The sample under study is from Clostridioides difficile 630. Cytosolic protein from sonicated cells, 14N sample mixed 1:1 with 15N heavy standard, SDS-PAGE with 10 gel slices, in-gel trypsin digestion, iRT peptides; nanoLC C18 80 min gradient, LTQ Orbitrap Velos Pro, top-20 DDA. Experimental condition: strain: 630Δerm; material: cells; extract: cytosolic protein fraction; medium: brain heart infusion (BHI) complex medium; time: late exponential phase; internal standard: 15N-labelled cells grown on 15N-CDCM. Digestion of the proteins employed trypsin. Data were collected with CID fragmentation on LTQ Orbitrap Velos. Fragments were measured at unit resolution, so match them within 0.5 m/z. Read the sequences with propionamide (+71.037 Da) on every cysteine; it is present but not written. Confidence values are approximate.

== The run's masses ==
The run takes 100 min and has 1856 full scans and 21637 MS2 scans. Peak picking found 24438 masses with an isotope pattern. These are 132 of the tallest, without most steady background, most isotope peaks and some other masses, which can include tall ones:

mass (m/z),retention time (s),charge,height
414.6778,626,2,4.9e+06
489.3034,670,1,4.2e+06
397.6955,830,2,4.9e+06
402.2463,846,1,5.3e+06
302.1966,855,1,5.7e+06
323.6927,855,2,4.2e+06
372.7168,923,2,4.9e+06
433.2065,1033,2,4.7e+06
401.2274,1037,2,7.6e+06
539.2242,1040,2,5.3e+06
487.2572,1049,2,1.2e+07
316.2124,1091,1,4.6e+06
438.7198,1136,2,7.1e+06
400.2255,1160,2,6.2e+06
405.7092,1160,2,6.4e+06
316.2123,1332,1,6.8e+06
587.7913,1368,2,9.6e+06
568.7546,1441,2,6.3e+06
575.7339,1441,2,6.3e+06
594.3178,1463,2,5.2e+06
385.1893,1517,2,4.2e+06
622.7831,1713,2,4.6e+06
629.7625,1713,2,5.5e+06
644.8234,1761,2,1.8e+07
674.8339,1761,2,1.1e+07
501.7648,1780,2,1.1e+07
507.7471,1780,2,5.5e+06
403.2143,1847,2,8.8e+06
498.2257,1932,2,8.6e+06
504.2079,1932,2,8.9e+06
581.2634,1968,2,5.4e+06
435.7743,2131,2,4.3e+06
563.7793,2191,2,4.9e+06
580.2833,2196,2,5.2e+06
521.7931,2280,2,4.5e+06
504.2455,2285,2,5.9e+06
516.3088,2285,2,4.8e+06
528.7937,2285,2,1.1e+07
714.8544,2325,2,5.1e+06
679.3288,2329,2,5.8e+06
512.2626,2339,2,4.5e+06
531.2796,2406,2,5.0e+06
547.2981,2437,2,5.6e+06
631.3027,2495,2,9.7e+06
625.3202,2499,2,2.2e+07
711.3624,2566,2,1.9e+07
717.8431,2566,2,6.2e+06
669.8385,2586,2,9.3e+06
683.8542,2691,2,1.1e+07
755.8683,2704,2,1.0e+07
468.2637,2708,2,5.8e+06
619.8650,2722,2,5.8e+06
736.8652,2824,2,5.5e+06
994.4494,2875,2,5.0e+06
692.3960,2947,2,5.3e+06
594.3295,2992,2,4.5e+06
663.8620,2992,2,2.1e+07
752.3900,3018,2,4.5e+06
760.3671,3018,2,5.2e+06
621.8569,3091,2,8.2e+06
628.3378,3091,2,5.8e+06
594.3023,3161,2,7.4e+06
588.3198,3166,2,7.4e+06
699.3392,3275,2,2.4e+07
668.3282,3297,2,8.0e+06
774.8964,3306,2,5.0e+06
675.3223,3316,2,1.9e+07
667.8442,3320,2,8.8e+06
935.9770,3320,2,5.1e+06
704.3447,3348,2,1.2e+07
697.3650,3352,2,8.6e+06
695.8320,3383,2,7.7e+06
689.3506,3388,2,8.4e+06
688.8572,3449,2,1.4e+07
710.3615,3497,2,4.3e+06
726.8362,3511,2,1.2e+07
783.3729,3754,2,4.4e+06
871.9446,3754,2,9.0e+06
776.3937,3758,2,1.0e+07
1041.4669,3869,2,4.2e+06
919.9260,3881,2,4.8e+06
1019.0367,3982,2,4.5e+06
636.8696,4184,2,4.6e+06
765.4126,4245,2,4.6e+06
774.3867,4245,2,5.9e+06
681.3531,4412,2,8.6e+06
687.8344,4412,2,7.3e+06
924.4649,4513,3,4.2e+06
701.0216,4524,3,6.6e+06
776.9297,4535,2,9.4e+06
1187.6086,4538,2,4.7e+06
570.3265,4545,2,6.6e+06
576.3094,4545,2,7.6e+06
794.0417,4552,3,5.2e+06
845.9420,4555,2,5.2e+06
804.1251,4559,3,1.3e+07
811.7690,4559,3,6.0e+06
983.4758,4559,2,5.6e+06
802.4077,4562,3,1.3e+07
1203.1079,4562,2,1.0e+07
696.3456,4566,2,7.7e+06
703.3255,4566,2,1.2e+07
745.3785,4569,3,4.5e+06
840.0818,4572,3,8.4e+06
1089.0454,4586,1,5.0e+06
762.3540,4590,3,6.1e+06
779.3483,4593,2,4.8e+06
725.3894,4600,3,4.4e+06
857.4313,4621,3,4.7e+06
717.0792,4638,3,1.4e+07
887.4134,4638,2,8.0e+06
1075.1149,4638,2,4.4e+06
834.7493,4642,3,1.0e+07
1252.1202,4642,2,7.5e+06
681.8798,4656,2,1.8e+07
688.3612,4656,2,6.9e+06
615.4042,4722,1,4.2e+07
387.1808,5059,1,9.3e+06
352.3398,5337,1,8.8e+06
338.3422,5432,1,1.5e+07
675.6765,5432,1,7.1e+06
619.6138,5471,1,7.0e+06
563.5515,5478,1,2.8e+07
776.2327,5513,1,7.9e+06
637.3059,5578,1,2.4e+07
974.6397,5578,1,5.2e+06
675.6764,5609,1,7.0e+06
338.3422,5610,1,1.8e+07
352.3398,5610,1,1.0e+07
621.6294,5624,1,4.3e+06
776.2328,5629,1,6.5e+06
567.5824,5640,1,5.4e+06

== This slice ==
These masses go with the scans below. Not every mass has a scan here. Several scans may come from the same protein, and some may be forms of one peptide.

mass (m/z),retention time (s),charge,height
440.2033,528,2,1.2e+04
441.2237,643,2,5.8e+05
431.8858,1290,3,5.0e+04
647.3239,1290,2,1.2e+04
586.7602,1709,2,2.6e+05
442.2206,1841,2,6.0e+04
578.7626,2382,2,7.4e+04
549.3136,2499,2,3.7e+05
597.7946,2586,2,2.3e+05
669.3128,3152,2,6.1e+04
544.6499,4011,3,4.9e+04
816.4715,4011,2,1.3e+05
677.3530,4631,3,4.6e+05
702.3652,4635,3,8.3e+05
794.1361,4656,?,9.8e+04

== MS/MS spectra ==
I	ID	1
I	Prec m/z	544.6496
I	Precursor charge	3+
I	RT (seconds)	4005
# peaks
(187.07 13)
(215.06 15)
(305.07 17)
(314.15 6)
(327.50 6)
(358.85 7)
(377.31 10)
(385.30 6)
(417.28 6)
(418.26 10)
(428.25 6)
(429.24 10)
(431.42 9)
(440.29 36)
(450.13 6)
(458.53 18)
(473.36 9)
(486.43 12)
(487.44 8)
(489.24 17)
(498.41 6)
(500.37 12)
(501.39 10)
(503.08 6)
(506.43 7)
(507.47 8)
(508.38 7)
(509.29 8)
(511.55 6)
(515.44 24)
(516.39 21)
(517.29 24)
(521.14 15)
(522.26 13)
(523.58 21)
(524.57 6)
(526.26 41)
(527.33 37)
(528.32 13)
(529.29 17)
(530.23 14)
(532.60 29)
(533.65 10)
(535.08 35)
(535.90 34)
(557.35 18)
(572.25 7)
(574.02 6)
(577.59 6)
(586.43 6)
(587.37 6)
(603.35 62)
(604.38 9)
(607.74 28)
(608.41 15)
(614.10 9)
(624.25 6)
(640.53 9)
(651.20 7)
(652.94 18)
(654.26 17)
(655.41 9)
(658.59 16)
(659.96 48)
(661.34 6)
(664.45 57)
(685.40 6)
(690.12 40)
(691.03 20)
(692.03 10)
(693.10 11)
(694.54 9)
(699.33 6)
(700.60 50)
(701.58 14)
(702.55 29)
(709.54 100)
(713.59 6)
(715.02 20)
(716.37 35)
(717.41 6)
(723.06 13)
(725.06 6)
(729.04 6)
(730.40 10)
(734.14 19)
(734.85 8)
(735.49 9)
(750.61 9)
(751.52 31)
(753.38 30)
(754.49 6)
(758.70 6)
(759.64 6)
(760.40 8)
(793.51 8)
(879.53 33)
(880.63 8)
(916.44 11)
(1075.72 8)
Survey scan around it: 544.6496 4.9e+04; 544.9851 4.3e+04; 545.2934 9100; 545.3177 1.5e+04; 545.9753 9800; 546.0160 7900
Annotation:
187.07: a2 or y2-NH3
215.06: b2
305.07: y3
314.15: b3
358.85: y7++
377.31: b8++
385.30: b4
418.26: y4
440.29: y8++
486.43: b5
489.24: y5
515.44: b10++
529.29: a6 or y10-H2O++
557.35: b6
574.02: y11++
603.35: y6
604.38: y6 isotope
607.74: b12++
624.25: y12++
654.26: b7
655.41: b7 isotope
659.96: y13++
664.45: b13++
699.33: y7-NH3
709.54: y14++
715.02: b14++
716.37: y7
717.41: y7 isotope
753.38: b8
754.49: b8 isotope
879.53: y8
880.63: y8 isotope
916.44: b9
1075.72: y10
Peptide call: TLVATAPVYLNALTGK
Match probability: 0.99
Other possibilities: -
From: Protein translocase subunit SecA 1 (secA1, Q18CN0)

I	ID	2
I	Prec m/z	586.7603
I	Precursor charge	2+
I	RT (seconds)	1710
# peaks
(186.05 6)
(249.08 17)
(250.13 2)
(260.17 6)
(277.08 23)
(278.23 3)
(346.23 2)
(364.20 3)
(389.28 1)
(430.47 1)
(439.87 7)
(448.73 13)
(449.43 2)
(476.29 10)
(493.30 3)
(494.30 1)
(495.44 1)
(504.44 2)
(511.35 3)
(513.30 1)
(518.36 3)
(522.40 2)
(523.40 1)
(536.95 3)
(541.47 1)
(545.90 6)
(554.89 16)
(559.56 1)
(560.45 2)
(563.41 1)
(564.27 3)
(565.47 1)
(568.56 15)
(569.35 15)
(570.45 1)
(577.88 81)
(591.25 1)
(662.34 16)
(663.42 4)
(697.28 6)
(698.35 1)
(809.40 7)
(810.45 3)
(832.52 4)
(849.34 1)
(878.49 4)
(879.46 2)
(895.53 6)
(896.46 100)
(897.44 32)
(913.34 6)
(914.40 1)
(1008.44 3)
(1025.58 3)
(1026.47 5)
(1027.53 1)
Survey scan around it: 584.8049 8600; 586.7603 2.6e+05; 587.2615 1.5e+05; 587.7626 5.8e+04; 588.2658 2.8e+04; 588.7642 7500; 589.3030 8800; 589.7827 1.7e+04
Annotation:
249.08: a2
260.17: y2
277.08: b2
364.20: b3
389.28: y3
439.87: y8-H2O++
448.73: y8++
476.29: y4
493.30: b4-H2O
494.30: b4-H2O isotope
511.35: b4
564.27: b5-H2O
577.88: p-H2O++
662.34: y6
663.42: y6 isotope
697.28: b6
698.35: b6 isotope
809.40: y7
810.45: y7 isotope
878.49: y8-H2O
896.46: y8
897.44: y8 isotope
913.34: b8
914.40: b8 isotope
1025.58: y9
1026.47: b9
1027.53: b9 isotope
Peptide call: FESM[Oxidation]ADSELK
Match probability: 0.99
Other possibilities: -
From: Protein translocase subunit SecA 1 (secA1, Q18CN0)

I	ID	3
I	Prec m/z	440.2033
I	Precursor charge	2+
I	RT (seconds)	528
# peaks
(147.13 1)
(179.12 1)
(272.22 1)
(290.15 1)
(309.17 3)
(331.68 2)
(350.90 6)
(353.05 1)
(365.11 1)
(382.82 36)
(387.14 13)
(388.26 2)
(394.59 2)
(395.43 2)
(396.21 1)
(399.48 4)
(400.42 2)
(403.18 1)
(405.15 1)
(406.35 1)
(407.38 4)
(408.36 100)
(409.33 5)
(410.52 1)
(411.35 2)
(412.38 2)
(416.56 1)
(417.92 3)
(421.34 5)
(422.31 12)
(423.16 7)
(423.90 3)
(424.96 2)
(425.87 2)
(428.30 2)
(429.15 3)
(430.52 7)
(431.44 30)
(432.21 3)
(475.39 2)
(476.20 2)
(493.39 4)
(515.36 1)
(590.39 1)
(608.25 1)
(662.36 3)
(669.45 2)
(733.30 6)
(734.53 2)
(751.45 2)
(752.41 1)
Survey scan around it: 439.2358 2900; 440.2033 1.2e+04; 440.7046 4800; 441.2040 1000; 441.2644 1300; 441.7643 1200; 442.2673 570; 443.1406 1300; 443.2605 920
Annotation:
382.82: y6++
387.14: b3
388.26: b3 isotope
431.44: p-H2O++
476.20: y4-NH3
493.39: y4
662.36: b5
733.30: b6
Peptide call: DRDQM[Oxidation]AK
Match probability: 0.99
Other possibilities: -
From: Protein translocase subunit SecA 1 (secA1, Q18CN0)

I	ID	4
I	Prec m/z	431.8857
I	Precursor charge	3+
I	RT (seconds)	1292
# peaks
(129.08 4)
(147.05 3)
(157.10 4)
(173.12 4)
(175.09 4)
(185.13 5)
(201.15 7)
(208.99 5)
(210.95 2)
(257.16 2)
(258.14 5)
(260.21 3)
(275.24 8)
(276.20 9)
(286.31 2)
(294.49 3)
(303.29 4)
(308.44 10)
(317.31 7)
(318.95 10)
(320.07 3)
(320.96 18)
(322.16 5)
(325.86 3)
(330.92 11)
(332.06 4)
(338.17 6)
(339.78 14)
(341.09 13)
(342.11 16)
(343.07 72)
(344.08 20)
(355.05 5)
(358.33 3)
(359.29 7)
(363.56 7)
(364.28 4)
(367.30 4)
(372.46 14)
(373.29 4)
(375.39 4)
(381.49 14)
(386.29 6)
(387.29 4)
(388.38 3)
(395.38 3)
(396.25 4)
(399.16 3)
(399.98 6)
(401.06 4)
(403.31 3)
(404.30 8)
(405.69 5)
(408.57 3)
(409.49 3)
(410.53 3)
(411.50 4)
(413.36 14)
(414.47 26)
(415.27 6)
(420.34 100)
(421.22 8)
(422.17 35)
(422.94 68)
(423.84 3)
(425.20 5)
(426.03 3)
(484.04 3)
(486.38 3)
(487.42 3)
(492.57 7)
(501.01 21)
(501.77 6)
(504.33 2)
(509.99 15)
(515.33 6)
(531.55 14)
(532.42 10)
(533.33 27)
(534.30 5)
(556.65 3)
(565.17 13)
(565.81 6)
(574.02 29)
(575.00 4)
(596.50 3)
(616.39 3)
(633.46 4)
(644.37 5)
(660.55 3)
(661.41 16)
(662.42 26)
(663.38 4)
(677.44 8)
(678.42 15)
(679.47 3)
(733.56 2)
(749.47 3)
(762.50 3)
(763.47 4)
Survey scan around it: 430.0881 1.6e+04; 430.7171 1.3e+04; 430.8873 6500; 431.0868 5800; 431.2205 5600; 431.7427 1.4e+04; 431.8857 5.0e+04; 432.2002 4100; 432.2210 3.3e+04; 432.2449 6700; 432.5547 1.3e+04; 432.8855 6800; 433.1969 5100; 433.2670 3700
Annotation:
147.05: y1
275.24: y2
276.20: b2
381.49: b6++ or y6++
509.99: y8++
533.33: y4
534.30: y4 isotope
574.02: y9++
661.41: y5
Peptide call: FKQQTQEEQK
Match probability: 0.99
Other possibilities: -
From: Protein translocase subunit SecA 1 (secA1, Q18CN0)

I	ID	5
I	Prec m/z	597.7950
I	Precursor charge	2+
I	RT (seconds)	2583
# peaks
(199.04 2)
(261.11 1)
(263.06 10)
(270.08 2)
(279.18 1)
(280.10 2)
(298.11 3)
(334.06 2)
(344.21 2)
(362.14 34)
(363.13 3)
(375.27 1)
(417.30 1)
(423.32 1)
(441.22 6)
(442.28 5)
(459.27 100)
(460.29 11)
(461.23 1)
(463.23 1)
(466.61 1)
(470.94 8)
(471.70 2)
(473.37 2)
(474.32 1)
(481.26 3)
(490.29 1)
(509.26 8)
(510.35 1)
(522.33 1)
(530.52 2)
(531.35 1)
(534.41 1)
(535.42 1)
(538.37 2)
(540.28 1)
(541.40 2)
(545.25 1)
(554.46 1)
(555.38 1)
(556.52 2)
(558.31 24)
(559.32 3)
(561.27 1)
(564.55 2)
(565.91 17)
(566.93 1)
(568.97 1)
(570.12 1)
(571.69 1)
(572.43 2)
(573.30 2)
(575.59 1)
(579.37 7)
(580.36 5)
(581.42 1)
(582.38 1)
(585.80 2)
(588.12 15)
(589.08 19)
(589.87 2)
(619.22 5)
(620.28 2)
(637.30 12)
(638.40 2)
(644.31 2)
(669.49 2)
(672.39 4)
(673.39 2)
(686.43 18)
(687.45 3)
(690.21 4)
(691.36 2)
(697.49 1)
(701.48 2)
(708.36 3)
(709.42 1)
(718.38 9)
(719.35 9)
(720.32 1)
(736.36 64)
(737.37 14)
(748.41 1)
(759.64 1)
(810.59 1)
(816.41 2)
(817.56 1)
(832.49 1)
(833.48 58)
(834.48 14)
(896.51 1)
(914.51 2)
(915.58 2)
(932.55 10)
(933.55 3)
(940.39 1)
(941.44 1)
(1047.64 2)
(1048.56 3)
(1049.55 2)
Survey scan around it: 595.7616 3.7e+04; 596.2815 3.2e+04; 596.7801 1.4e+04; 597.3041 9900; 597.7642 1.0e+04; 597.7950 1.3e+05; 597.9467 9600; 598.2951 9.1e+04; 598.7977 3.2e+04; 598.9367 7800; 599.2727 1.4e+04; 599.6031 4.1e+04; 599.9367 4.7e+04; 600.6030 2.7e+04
Annotation:
263.06: b2
362.14: b3 or y3
441.22: y4-H2O
459.27: y4
460.29: y4 isotope
481.26: a4
509.26: b4
510.35: b4 isotope
558.31: y5
559.32: y5 isotope
589.08: p-H2O++
619.22: b5-H2O
637.30: b5
638.40: b5 isotope
686.43: y6
687.45: y6 isotope
708.36: a6
718.38: b6-H2O
736.36: b6
737.37: b6 isotope
833.48: y7
834.48: y7 isotope
914.51: y8-H2O
932.55: y8
933.55: y8 isotope
1048.56: b9
1049.55: b9 isotope
Peptide call: M[Oxidation]DVFQVPTNK
Match probability: 0.99
Other possibilities: -
From: Protein translocase subunit SecA 1 (secA1, Q18CN0)

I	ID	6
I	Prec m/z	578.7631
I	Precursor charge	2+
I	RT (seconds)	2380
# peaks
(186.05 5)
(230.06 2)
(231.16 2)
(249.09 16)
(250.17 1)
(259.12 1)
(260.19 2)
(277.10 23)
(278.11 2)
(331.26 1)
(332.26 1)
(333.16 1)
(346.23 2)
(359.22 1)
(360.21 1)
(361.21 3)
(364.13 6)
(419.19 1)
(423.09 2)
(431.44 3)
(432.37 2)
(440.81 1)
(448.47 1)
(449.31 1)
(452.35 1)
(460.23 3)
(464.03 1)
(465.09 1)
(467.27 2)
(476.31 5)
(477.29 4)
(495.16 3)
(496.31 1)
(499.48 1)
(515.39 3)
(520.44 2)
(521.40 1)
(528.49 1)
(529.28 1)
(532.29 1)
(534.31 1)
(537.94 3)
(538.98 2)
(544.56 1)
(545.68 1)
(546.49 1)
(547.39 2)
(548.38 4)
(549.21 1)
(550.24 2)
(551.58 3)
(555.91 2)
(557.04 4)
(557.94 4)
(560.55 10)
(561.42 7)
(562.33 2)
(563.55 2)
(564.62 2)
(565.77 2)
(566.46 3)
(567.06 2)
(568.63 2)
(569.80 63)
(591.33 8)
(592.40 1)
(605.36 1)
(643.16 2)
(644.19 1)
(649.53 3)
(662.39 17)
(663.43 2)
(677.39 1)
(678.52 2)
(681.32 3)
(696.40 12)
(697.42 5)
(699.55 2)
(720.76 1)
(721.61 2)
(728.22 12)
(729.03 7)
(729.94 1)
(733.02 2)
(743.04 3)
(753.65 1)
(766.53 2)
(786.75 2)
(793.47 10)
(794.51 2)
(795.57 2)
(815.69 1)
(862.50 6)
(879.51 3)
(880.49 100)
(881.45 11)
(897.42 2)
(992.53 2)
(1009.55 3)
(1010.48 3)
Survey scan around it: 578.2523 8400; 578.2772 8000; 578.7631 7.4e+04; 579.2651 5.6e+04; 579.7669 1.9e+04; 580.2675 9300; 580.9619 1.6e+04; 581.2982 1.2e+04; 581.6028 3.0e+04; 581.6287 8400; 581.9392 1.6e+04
Against scan 2, this peptide measures about 15.99 Da lighter. The peaks in common include scan 2's b2, b3, y2, y4 and y6. Moved by the same mass: scan 2's b4 to 495.16, b6 to 681.32, b9 to 1010.48, y7 to 793.47, y8 to 880.49.
Annotation:
249.09: a2
260.19: y2
277.10: b2
346.23: b3-H2O
364.13: b3
476.31: y4
495.16: b4
496.31: b4 isotope
569.80: p-H2O++
591.33: y5
592.40: y5 isotope
662.39: y6
663.43: y6 isotope
681.32: b6
793.47: y7
794.51: y7 isotope
862.50: y8-H2O
880.49: y8
881.45: y8 isotope
1009.55: y9
1010.48: b9
Peptide call: FESMADSELK
Match probability: 0.99
Other possibilities: -
From: Protein translocase subunit SecA 1 (secA1, Q18CN0)

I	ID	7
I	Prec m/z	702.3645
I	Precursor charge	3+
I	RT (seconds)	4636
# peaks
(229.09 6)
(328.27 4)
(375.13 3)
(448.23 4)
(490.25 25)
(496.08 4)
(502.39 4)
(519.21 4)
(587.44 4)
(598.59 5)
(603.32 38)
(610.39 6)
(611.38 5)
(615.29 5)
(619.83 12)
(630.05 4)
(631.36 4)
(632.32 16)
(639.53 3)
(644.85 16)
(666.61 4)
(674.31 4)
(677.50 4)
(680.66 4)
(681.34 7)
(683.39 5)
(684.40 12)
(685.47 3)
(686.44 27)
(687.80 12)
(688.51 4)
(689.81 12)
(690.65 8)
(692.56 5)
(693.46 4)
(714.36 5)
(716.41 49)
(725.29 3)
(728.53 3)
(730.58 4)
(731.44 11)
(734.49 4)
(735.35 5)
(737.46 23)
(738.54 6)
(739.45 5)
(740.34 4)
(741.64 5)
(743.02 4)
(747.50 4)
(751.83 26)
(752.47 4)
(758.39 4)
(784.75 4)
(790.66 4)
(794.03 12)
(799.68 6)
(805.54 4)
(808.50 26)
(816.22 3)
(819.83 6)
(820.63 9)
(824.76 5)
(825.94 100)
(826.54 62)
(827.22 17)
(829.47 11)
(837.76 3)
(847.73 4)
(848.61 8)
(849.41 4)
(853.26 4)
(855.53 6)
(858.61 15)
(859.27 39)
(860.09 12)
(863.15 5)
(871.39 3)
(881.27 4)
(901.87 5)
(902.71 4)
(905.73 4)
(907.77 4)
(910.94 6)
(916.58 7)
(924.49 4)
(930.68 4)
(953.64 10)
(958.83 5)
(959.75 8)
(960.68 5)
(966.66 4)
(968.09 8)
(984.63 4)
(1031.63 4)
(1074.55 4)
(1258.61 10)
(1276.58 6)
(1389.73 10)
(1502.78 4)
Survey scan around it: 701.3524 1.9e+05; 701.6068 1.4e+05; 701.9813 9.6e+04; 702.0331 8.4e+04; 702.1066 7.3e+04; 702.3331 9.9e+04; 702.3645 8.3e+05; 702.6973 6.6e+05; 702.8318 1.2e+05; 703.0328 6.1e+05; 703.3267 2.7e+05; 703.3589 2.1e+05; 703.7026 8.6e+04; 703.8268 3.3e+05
Annotation:
375.13: y3
448.23: b4
490.25: y4
519.21: b5
603.32: y5
615.29: b6-NH3
632.32: b6
686.44: b13-H2O++
687.80: y12++
714.36: b7-NH3
716.41: y6
731.44: b7
737.46: y13++
751.83: b14++
794.03: y14++
808.50: b15++
820.63: y15-H2O++
910.94: y16++
916.58: y8
968.09: y17++
1031.63: y9
1074.55: b10
1258.61: b12-H2O
1276.58: b12
1389.73: b13
1502.78: b14
Peptide call: GLNYAIVDEVDSILIDEAR
Match probability: 0.99
Other possibilities: -
From: Protein translocase subunit SecA 1 (secA1, Q18CN0)

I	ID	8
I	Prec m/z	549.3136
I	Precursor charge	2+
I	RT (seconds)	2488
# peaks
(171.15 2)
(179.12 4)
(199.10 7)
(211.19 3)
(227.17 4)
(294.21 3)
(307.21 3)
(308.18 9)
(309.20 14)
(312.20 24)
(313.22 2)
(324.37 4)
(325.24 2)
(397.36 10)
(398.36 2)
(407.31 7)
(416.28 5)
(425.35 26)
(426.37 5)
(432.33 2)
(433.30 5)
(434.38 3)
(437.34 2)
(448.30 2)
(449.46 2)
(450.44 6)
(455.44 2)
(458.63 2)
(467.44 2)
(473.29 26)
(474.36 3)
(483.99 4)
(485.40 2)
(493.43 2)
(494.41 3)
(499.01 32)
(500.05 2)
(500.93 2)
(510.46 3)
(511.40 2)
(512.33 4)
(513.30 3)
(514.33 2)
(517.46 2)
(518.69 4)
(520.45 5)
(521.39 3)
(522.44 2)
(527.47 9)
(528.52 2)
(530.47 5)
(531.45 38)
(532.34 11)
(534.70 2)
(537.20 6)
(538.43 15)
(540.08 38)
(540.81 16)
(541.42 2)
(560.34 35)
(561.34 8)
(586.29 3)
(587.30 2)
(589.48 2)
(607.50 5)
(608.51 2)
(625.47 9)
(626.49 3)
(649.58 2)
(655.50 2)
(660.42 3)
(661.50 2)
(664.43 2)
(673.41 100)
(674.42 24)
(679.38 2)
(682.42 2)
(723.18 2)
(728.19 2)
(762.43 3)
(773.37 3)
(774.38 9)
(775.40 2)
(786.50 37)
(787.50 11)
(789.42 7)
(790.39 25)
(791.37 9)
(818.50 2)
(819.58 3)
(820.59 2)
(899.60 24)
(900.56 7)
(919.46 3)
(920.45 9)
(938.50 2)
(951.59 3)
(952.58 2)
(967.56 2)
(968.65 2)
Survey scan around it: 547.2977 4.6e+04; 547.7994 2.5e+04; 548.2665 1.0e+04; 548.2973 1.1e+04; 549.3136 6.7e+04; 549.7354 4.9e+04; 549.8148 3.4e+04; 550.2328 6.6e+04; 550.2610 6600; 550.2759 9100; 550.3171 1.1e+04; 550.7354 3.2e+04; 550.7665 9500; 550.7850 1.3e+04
Annotation:
199.10: b2
294.21: b3-H2O
312.20: b3
397.36: a4
407.31: b4-H2O
416.28: y4
425.35: b4
426.37: b4 isotope
473.29: y5
474.36: y5 isotope
499.01: y10++
510.46: a5
520.45: b5-H2O
538.43: b5
540.08: p-H2O++
560.34: y6
561.34: y6 isotope
607.50: b6-H2O
608.51: b6-H2O isotope
625.47: b6
626.49: b6 isotope
664.43: b7-H2O
673.41: y7
674.42: y7 isotope
682.42: b7
786.50: y8
787.50: y8 isotope
818.50: b9-H2O
899.60: y9
900.56: y9 isotope
951.59: b10
952.58: b10 isotope
Peptide call: TPLIISGPGDK
Match probability: 0.99
Other possibilities: -
From: Protein translocase subunit SecA 1 (secA1, Q18CN0)

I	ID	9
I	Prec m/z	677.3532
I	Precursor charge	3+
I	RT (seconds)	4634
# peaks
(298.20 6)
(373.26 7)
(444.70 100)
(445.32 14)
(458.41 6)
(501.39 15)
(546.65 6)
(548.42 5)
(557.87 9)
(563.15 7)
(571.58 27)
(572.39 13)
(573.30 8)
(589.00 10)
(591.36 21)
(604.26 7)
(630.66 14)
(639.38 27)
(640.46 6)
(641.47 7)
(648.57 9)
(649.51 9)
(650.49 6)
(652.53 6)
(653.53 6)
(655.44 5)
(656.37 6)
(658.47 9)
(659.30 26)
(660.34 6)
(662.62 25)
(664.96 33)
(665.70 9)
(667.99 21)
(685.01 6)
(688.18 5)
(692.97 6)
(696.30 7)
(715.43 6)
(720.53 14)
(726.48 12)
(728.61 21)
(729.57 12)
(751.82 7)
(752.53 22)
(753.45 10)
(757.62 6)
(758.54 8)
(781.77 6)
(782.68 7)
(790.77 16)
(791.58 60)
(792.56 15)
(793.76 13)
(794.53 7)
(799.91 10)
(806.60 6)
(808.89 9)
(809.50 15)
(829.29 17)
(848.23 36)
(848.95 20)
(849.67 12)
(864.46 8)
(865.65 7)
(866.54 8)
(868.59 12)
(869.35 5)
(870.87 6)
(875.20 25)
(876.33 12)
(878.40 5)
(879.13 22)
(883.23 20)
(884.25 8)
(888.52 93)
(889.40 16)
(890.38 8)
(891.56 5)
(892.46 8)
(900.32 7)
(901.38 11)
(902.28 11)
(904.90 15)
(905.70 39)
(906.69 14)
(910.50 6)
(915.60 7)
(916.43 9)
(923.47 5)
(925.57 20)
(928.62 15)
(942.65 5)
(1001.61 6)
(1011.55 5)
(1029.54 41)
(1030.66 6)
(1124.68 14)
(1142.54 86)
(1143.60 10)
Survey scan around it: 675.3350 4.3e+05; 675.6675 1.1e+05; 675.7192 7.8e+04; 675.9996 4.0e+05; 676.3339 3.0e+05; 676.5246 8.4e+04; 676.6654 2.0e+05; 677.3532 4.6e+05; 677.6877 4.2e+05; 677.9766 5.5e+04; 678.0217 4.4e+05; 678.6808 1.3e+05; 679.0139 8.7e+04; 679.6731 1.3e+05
Annotation:
373.26: y3
444.70: y4 or y8++
501.39: y9++
557.87: y10++
591.36: y5
662.62: y6
685.01: b13++
720.53: b14++ or y13-H2O++
791.58: y7
792.56: y7 isotope
879.13: b17++
888.52: y8
889.40: y8 isotope
916.43: b9
928.62: b18++
1001.61: y9
1011.55: b10-H2O
1029.54: b10
1030.66: b10 isotope
1142.54: b11
1143.60: b11 isotope
Peptide call: LAN[Deamidated]GESIDDILPEAFAVVR
Match probability: 0.75
Other possibilities: -
From: Protein translocase subunit SecA 1 (secA1, Q18CN0), if the peptide is right

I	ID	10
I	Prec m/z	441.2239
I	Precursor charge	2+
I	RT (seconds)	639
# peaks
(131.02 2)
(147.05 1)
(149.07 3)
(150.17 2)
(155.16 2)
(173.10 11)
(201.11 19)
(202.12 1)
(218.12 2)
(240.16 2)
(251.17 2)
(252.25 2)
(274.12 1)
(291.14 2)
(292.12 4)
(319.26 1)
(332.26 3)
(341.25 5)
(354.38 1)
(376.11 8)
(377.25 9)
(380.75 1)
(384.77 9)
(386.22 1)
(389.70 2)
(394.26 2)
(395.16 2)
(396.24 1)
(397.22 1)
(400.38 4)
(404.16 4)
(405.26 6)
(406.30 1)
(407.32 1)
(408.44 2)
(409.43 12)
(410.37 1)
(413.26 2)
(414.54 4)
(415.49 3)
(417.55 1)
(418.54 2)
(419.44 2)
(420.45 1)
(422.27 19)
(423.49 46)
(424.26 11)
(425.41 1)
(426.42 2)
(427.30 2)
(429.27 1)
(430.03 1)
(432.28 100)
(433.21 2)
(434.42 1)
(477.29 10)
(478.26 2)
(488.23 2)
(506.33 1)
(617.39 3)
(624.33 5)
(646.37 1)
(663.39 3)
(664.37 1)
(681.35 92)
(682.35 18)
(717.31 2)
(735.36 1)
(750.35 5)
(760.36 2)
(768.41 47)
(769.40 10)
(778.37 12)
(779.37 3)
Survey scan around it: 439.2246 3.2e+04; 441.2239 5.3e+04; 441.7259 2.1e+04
Annotation:
173.10: a2
201.11: b2
341.25: y7++
377.25: a4
384.77: y8++
405.26: b4
406.30: b4 isotope
432.28: p-H2O++
477.29: y5
478.26: y5 isotope
488.23: b5-H2O
624.33: y6
663.39: y7-H2O
681.35: y7
682.35: y7 isotope
717.31: b8-H2O
750.35: y8-H2O
768.41: y8
769.40: y8 isotope
Peptide call: LSGM[Oxidation]TGTAK
Match probability: 0.99
Other possibilities: -
From: Protein translocase subunit SecA 1 (secA1, Q18CN0) (or a close relative)

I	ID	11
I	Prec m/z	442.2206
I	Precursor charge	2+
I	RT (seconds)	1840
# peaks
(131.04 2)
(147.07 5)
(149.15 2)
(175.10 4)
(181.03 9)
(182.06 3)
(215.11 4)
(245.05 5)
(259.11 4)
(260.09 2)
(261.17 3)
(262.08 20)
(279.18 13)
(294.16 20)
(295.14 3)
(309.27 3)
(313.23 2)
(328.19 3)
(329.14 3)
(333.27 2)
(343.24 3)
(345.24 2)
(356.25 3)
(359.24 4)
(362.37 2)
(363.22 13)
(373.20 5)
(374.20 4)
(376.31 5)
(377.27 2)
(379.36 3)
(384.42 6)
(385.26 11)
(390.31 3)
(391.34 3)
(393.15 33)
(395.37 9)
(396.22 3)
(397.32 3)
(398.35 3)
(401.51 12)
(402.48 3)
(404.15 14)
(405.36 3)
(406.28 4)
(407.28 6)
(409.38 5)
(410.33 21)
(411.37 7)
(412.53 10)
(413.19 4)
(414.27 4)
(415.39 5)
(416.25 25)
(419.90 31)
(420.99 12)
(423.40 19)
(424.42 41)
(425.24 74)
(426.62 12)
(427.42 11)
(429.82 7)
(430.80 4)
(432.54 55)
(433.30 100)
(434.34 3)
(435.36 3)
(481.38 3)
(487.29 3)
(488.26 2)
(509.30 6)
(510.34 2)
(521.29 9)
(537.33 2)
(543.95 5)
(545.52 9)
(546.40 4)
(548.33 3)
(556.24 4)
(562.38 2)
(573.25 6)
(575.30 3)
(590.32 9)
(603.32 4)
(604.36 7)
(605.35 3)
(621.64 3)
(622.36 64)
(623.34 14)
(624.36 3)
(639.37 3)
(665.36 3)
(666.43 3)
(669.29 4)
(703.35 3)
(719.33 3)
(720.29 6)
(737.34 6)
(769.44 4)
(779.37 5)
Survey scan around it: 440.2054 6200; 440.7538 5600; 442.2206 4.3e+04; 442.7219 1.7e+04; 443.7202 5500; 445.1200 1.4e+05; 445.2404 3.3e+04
Annotation:
147.07: y1
245.05: b2-NH3
262.08: b2
294.16: y2
363.22: b3
385.26: y6++
407.28: y3
433.30: p-H2O++
521.29: y4
573.25: b5-NH3
590.32: b5
604.36: y5-H2O
622.36: y5
623.34: y5 isotope
719.33: b6-H2O
720.29: b6-NH3
737.34: b6
769.44: y6
Peptide call: NM[Oxidation]TNIFK
Match probability: 0.99
Other possibilities: -
From: Protein translocase subunit SecA 1 (secA1, Q18CN0)

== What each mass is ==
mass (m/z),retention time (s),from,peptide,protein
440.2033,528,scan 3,DRDQM[Oxidation]AK,secA1
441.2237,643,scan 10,LSGM[Oxidation]TGTAK,secA1 (or a close relative)
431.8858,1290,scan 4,FKQQTQEEQK,secA1
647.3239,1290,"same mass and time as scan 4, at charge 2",FKQQTQEEQK,secA1
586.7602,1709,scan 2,FESM[Oxidation]ADSELK,secA1
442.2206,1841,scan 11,NM[Oxidation]TNIFK,secA1
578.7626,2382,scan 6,FESMADSELK,secA1
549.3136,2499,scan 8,TPLIISGPGDK,secA1
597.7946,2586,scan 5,M[Oxidation]DVFQVPTNK,secA1
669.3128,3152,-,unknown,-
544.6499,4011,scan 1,TLVATAPVYLNALTGK,secA1
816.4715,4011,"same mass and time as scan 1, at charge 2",TLVATAPVYLNALTGK,secA1
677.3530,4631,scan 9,LAN[Deamidated]GESIDDILPEAFAVVR (uncertain),"secA1, if the peptide is right"
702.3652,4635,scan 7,GLNYAIVDEVDSILIDEAR,secA1
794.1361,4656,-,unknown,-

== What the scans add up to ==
- Scans 1, 2, 3, 4, 5, 6, 7, 8, 10 and 11: 9 peptides of Protein translocase subunit SecA 1 (secA1, Q18CN0). These scans cover residues 33-49, 107-122, 137-143, 200-229, 366-374, 386-395 and 548-557 of its 891 residues. 1 of the peptides could also come from a close relative. Scan 9 may belong here too.